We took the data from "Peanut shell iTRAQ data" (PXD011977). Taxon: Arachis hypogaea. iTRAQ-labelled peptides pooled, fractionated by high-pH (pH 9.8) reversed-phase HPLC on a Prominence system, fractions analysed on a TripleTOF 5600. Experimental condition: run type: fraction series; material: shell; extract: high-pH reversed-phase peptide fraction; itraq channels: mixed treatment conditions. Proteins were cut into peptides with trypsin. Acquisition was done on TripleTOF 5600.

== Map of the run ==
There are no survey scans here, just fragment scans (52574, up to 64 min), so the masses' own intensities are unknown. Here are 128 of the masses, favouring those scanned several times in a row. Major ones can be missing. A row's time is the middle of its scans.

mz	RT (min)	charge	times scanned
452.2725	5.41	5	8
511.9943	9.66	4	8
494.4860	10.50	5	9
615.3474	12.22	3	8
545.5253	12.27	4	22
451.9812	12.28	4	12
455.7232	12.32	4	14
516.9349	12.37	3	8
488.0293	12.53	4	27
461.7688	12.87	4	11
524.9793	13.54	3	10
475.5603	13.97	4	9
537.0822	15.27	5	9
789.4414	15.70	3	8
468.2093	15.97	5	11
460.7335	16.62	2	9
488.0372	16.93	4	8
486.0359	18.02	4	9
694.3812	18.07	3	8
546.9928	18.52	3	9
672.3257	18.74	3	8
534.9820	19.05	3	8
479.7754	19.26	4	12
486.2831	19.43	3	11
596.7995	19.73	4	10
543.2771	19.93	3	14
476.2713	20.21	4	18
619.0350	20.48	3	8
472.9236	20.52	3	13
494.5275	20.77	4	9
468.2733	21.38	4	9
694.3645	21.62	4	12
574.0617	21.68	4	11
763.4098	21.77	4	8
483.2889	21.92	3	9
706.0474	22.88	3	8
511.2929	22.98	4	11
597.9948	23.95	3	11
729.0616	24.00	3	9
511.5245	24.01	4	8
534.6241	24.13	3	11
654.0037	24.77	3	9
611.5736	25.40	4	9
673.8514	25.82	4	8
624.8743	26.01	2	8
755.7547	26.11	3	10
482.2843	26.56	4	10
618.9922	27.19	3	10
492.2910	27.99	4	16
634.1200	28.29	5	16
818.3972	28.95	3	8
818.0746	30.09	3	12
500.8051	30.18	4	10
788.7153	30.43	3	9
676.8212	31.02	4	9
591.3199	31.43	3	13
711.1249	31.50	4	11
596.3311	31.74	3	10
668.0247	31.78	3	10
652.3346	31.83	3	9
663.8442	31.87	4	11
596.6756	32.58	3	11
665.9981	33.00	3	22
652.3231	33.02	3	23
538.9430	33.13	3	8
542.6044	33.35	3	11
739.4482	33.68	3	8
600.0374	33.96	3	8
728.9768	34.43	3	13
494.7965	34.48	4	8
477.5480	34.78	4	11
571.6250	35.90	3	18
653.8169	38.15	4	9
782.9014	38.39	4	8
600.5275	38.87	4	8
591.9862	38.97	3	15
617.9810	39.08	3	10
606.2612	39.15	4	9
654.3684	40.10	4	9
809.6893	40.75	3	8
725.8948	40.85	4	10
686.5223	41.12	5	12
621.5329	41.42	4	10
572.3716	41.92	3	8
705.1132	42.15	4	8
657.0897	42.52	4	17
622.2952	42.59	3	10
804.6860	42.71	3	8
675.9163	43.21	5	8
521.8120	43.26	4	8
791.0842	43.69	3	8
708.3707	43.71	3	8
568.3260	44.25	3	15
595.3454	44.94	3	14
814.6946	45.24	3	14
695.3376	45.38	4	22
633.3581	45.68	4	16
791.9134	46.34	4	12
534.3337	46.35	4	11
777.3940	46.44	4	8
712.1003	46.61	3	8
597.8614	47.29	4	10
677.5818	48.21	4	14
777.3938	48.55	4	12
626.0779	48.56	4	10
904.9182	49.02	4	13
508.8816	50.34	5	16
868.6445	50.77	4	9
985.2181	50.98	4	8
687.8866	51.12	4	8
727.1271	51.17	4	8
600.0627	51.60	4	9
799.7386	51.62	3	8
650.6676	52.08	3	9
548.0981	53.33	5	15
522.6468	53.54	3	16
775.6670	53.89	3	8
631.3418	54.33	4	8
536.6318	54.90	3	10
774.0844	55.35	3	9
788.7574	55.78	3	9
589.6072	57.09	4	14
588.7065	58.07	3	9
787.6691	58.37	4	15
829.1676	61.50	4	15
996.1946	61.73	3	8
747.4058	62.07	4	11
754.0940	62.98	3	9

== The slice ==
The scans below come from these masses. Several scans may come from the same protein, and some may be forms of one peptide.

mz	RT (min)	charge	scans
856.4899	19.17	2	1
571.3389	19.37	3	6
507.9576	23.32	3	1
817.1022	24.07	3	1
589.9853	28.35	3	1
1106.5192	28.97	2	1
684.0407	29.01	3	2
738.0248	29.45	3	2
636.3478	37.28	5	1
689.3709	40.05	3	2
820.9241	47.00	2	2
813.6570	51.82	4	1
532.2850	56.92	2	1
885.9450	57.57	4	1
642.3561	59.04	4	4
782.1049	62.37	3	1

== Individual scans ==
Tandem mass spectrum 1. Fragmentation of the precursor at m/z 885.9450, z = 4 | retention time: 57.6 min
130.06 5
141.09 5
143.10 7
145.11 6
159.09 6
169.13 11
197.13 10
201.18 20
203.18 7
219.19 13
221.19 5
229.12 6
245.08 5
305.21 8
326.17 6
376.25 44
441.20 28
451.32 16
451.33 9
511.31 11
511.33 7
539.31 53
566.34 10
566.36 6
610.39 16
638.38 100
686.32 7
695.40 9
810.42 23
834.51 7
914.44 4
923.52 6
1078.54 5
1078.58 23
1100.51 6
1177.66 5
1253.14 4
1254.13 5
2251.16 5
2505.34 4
Putative IDs:
1) (itraq8)-AYVPVEDVLDGEEVDRWVEILDEDK(itraq8)	probable
Protein: Phospholipase D (plda2, Q2HWT8)
Matched peaks: 451.32 is y1, 566.34 is y2, 695.40 is y3, 810.42 is y4, 923.52 is y5, 376.25 is b1, 539.31 is b2, 638.38 is b3, 834.51 is b5, 1078.58 is b7, 1177.66 is b8, 1253.14 is b19++, 511.31 is a2, 610.39 is a3, 197.13 is VP internal, 229.12 is VE internal, 245.08 is ED internal, 326.17 is PVE internal, 441.20 is PVED internal, 159.09 is imm. W, 305.21 is intact tag

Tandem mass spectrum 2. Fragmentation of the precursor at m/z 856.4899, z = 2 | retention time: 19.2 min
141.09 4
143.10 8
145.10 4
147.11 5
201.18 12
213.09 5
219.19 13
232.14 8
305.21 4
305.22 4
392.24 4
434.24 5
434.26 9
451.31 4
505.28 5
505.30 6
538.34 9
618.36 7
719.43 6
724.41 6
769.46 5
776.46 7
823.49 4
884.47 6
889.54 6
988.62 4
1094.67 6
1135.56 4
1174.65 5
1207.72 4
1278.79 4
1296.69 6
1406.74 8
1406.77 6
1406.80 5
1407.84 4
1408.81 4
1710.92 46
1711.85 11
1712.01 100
Putative IDs:
1) (itraq8)-EAITGIVADSK(itraq8)	confident
Protein: 60S ribosomal protein L10a (Ahy_A02g007146, A0A445EBM0)
Matched peaks: 451.31 is y1, 538.34 is y2, 724.41 is y4, 823.49 is y5, 1207.72 is y9, 434.26 is b1, 505.30 is b2, 618.36 is b3, 719.43 is b4, 776.46 is b5, 889.54 is b6, 1174.65 is b9, 1712.01 is prec

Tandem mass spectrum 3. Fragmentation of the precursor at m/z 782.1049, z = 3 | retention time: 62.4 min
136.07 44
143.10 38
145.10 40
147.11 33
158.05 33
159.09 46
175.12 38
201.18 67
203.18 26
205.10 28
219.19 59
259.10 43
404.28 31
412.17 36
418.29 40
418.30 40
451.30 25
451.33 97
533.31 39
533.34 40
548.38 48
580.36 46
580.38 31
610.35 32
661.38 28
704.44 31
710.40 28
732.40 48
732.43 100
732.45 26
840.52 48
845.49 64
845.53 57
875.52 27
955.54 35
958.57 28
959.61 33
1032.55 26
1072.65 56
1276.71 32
Putative IDs:
1) (itraq8)-LN(deam)QALINFGLDFLEK(itraq8)	possible
2) (itraq8)-LNQ(deam)ALINFGLDFLEK(itraq8)	unlikely
Protein: serine--tRNA ligase (Ahy_A06g027408, A0A445CNK2)
Matched peaks for the leading candidate: 451.33 is y1, 580.36 is y2, 840.52 is y4, 955.54 is y5, 418.30 is b1, 661.38 is b3, 732.43 is b4, 845.49 is b5, 958.57 is b6, 1072.65 is b7, 1276.71 is b9

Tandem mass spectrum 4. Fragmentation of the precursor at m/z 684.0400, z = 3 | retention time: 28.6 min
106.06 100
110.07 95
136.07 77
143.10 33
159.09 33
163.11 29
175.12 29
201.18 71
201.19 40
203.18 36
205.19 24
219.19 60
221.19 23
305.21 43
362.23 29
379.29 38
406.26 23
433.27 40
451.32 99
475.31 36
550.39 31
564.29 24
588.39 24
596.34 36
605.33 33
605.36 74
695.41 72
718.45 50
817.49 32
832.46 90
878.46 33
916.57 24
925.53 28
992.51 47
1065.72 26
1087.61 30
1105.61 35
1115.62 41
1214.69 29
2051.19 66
Putative IDs:
1) (itraq8)-QYVHLLNSTLTATER	confident
Protein: serine--tRNA ligase (Ahy_A06g027408, A0A445CNK2)
Matched peaks: 175.12 is y1, 878.46 is y8, 992.51 is y9, 433.27 is b1, 596.34 is b2, 695.41 is b3, 832.46 is b4, 110.07 is imm. H, 136.07 is imm. Y

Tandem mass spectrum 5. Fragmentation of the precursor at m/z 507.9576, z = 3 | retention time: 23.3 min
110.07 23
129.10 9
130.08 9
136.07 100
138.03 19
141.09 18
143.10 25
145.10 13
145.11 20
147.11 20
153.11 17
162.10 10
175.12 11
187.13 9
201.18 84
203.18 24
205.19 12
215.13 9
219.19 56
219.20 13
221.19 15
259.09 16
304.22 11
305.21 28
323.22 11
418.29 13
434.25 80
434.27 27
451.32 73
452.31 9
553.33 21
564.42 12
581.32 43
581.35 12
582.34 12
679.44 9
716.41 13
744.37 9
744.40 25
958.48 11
Putative IDs:
1) (itraq8)-EFYVDIK(itraq8)	likely
Protein: Putative inactive ATP-dependent zinc metalloprotease FTSHI 5 (DS421_19g654930, A0A6B9VA86), if the peptide is right
Matched peaks: 451.32 is y1, 679.44 is y3, 434.25 is b1, 581.32 is b2, 744.40 is b3, 958.48 is b5, 553.33 is a2, 136.07 is imm. Y, 305.21 is intact tag

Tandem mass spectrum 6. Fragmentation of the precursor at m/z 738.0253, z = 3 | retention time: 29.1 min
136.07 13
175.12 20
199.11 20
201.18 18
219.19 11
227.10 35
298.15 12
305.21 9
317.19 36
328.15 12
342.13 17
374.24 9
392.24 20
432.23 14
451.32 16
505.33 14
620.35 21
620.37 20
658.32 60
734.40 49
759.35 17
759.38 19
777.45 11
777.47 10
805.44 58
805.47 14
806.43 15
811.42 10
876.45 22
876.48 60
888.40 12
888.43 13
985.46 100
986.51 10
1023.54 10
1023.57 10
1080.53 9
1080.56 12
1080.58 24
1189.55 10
Putative IDs:
1) (itraq8)-SIDGGAAFGFPETPEDAAR	confident
Protein: Phospholipase D (plda2, Q2HWT8)
Matched peaks: 175.12 is y1, 317.19 is y3, 432.23 is y4, 658.32 is y6, 888.40 is y8, 985.46 is y9, 1189.55 is y11, 392.24 is b1, 505.33 is b2, 620.35 is b3, 734.40 is b5, 805.44 is b6, 876.48 is b7, 1023.54 is b8, 1080.56 is b9, 759.35 is y15-H2O++, 199.11 is TP internal, 227.10 is PE internal, 328.15 is PET internal, 342.13 is PED internal, 305.21 is intact tag

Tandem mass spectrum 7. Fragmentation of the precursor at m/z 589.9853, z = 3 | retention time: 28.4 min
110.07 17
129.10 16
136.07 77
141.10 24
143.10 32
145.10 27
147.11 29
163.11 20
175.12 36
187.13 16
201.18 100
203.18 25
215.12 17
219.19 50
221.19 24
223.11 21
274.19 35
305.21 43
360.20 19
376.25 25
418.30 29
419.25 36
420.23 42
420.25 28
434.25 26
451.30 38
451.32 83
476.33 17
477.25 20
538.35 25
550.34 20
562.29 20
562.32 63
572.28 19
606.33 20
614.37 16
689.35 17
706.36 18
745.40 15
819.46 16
Putative IDs:
1) (itraq8)-AADLGSGFQLDDVR	possible
Protein: AT hook motif-containing protein (Ahy_A01g004750, A0A445EX04), if the peptide is right
Matched peaks: 175.12 is y1, 274.19 is y2, 376.25 is b1, 562.32 is b3, 819.46 is b6

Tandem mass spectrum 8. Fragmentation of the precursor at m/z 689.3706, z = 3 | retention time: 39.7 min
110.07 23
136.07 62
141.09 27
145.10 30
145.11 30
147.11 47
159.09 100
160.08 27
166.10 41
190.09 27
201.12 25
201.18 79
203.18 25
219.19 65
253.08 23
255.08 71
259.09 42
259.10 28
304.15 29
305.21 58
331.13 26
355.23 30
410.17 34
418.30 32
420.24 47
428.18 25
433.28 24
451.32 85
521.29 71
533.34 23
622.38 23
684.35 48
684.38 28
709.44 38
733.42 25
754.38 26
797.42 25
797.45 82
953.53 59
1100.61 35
Putative IDs:
1) (itraq8)-TDYLVGFWASGNK(itraq8)	confident
Protein: Uncharacterized protein (Ahy_A05g021729, A0A445CY69)
Matched peaks: 451.32 is y1, 622.38 is y3, 521.29 is b2, 684.35 is b3, 953.53 is b6, 1100.61 is b7, 259.10 is SGN internal, 159.09 is imm. W

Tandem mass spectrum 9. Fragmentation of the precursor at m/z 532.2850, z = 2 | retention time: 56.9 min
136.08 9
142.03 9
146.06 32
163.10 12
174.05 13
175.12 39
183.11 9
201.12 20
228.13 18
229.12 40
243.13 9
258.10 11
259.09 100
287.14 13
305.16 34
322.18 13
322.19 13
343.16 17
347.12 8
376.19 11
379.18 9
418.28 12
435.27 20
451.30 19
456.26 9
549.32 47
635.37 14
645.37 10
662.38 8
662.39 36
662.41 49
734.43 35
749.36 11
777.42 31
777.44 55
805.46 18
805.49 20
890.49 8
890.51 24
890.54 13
Putative IDs:
1) (ac)-MLDINLFR	confident
Protein: serine--tRNA ligase (Ahy_A06g027408, A0A445CNK2)
Matched peaks: 175.12 is y1, 322.19 is y2, 435.27 is y3, 549.32 is y4, 662.39 is y5, 777.42 is y6, 890.51 is y7, 287.14 is b2, 305.16 is y2-NH3, 645.37 is y5-NH3, 343.16 is DIN internal

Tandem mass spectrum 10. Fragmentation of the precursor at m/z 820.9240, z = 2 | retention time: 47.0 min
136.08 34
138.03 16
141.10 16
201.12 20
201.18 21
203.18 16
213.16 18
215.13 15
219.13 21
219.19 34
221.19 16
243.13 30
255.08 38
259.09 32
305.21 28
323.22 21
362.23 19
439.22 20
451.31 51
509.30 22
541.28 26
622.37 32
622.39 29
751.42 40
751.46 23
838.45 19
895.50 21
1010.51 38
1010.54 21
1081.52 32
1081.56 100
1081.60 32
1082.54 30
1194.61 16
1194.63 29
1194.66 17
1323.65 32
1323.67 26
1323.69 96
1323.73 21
Putative IDs:
1) (itraq8)-GFLESGN(deam)ALEVLS	confident
Protein: Putative inactive ATP-dependent zinc metalloprotease FTSHI 5 (DS421_19g654930, A0A6B9VA86)
Matched peaks: 219.13 is y2, 362.23 is b1, 509.30 is b2, 622.39 is b3, 751.42 is b4, 838.45 is b5, 895.50 is b6, 1010.51 is b7, 1081.56 is b8, 1194.63 is b9, 1323.67 is b10, 201.12 is y2-H2O, 305.21 is intact tag

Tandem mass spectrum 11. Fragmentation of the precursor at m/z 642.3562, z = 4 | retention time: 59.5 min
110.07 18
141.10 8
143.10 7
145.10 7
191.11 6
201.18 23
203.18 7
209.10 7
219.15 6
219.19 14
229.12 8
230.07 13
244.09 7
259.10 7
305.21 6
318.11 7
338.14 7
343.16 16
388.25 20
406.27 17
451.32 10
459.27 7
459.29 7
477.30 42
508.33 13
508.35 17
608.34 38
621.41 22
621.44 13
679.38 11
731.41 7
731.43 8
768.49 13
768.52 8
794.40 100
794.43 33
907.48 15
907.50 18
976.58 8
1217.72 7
Putative IDs:
1) (itraq8)-TAMADLVLDNLEAHFLGK(itraq8)	confident
Protein: glyoxylate reductase (NADP(+)) (Ahy_B09g094879, A0A444XCB6)
Matched peaks: 451.32 is y1, 621.41 is y3, 768.49 is y4, 976.58 is y6, 406.27 is b1, 477.30 is b2, 608.34 is b3, 679.38 is b4, 794.40 is b5, 907.48 is b6, 459.29 is b2-H2O, 209.10 is AH internal, 229.12 is DL internal, 318.11 is MAD internal, 338.14 is EAH internal, 343.16 is LDN internal, 110.07 is imm. H, 305.21 is intact tag

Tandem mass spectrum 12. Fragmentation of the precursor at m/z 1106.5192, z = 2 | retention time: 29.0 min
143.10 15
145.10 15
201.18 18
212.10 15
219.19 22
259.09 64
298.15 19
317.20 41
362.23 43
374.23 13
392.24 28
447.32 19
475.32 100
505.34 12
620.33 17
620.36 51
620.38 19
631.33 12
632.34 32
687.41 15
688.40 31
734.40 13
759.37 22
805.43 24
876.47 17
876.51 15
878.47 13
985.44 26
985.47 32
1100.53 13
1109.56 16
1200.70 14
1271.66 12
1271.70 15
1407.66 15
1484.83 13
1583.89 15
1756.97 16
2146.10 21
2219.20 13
The same neutral mass as scan 6, in a different charge state and at about the same time. The peaks in common include that scan's b1, b2, b3, b5, b6, b7, y3 and y9.
Putative IDs:
1) (itraq8)-SIDGGAAFGFPETPEDAAR	confident
Protein: Phospholipase D (plda2, Q2HWT8)
Matched peaks: 317.20 is y3, 759.37 is y7, 985.47 is y9, 1407.66 is y13, 392.24 is b1, 505.34 is b2, 620.36 is b3, 734.40 is b5, 805.43 is b6, 876.47 is b7

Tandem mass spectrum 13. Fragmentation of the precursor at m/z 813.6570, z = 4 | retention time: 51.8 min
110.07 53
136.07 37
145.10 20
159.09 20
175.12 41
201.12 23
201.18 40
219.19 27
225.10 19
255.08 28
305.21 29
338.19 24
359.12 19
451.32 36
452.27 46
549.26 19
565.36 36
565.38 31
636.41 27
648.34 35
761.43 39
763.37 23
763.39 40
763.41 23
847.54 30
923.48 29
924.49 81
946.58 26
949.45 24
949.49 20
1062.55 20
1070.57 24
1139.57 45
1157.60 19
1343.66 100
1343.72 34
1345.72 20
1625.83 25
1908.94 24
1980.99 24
Putative IDs:
1) (itraq8)-FLAGDDFSLADLSHLPNAHYLVTGTDR picked at isotope +2	probable
Protein: glutathione transferase (GST, C7F8A3)
Matched peaks: 175.12 is y1, 549.26 is y5, 648.34 is y6, 761.43 is y7, 924.49 is y8, 1343.66 is y12, 1908.94 is y17, 452.27 is b1, 565.36 is b2, 636.41 is b3, 923.48 is b6, 1157.60 is b8, 1139.57 is b8-H2O, 225.10 is SH internal, 110.07 is imm. H, 136.07 is imm. Y, 305.21 is intact tag

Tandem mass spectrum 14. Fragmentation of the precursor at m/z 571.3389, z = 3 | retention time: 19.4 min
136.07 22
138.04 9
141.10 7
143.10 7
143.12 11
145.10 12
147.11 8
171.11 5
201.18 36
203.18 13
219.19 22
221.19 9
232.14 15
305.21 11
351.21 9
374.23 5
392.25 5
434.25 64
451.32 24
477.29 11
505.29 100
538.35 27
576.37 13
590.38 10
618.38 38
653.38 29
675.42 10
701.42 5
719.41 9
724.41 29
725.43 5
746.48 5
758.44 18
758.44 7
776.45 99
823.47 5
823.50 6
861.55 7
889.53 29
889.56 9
The same neutral mass as scan 2, at another charge and at about the same time. Recurring here: that scan's b2, b3, b5, b6, y1, y2, y4 and y5.
Putative IDs:
1) (itraq8)-EAITGIVADSK(itraq8)	confident
Protein: 60S ribosomal protein L10a (Ahy_A02g007146, A0A445EBM0)
Matched peaks: 451.32 is y1, 538.35 is y2, 653.38 is y3, 724.41 is y4, 823.50 is y5, 434.25 is b1, 505.29 is b2, 618.38 is b3, 776.45 is b5, 889.53 is b6, 701.42 is b4-H2O, 758.44 is b5-H2O, 477.29 is a2, 590.38 is a3, 143.12 is GI-CO internal, 171.11 is GI internal, 305.21 is intact tag

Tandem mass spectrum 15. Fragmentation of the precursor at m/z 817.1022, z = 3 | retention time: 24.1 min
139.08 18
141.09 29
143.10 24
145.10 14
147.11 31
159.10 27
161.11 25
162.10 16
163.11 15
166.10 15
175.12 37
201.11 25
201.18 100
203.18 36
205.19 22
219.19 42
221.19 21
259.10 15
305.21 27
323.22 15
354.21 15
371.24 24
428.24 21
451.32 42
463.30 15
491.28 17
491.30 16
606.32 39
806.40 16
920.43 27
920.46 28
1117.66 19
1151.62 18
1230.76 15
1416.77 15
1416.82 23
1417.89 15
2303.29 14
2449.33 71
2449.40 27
Putative IDs:
1) (itraq8)-WDEANIGEIEANK(itraq8)PVR	confident
Protein: Protein phosphatase inhibitor (Ahy_A05g022012, A0A445CZA9)
Matched peaks: 175.12 is y1, 371.24 is y3, 1117.66 is y7, 1230.76 is y8, 1416.82 is y10, 491.30 is b1, 606.32 is b2, 806.40 is b4, 920.43 is b5, 354.21 is y3-NH3, 463.30 is a1, 2449.33 is prec

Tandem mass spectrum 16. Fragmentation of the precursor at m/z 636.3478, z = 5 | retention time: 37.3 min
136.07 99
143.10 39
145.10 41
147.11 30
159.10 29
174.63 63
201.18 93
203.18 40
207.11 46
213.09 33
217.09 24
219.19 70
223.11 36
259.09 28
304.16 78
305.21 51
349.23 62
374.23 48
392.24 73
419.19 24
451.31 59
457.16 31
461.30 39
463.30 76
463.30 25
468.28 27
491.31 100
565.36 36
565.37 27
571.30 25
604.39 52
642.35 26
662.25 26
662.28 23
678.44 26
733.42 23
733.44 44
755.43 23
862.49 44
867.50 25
Putative IDs:
1) (itraq8)-SVIEEFSSEVK(itraq8)PDEDSILNK(itraq8)	probable
Protein: 3-hydroxyisobutyryl-CoA hydrolase (Ahy_A10g050669, A0A445BA00)
Matched peaks: 451.31 is y1, 565.36 is y2, 678.44 is y3, 392.24 is b1, 491.31 is b2, 604.39 is b3, 733.44 is b4, 862.49 is b5, 305.21 is intact tag

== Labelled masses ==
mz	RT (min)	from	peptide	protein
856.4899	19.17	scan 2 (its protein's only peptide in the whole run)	(itraq8)-EAITGIVADSK(itraq8)	60S ribosomal protein L10a (A0A445EBM0) (rests on one peptide)
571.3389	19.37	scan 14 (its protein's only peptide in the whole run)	(itraq8)-EAITGIVADSK(itraq8)	60S ribosomal protein L10a (A0A445EBM0) (rests on one peptide)
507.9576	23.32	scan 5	(itraq8)-EFYVDIK(itraq8) (uncertain)	Putative inactive ATP-dependent zinc metalloprotease FTSHI 5 (A0A6B9VA86), if the peptide is right
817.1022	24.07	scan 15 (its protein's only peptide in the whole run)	(itraq8)-WDEANIGEIEANK(itraq8)PVR	Protein phosphatase inhibitor (A0A445CZA9) (rests on one peptide)
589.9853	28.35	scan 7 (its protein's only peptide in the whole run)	(itraq8)-AADLGSGFQLDDVR (uncertain)	AT hook motif-containing protein (A0A445EX04), if the peptide is right (rests on one peptide)
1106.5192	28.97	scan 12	(itraq8)-SIDGGAAFGFPETPEDAAR	plda2
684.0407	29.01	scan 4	(itraq8)-QYVHLLNSTLTATER	serine--tRNA ligase (A0A445CNK2)
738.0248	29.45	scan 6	(itraq8)-SIDGGAAFGFPETPEDAAR	plda2
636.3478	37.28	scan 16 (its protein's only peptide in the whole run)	(itraq8)-SVIEEFSSEVK(itraq8)PDEDSILNK(itraq8)	3-hydroxyisobutyryl-CoA hydrolase (A0A445BA00) (rests on one peptide)
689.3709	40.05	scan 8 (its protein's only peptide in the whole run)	(itraq8)-TDYLVGFWASGNK(itraq8)	Uncharacterized protein (A0A445CY69) (rests on one peptide)
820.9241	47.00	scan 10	(itraq8)-GFLESGN(deam)ALEVLS	Putative inactive ATP-dependent zinc metalloprotease FTSHI 5 (A0A6B9VA86)
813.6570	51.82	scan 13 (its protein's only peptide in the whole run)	(itraq8)-FLAGDDFSLADLSHLPNAHYLVTGTDR picked at isotope +2	GST (rests on one peptide)
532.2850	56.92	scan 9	(ac)-MLDINLFR	serine--tRNA ligase (A0A445CNK2)
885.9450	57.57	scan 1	(itraq8)-AYVPVEDVLDGEEVDRWVEILDEDK(itraq8)	plda2
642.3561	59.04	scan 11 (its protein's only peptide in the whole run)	(itraq8)-TAMADLVLDNLEAHFLGK(itraq8)	glyoxylate reductase (NADP(+)) (A0A444XCB6) (rests on one peptide)
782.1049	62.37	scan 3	(itraq8)-LN(deam)QALINFGLDFLEK(itraq8) (site uncertain)	serine--tRNA ligase (A0A445CNK2)

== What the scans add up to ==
- Scans 1, 6 and 12: 2 peptides of Phospholipase D (plda2, Q2HWT8). These scans cover residues 107-131 and 466-484 of its 807 residues.
- Scans 3, 4 and 9: 3 peptides of serine--tRNA ligase (Ahy_A06g027408, A0A445CNK2). These scans cover residues 1-8, 176-190 and 385-399 of its 447 residues.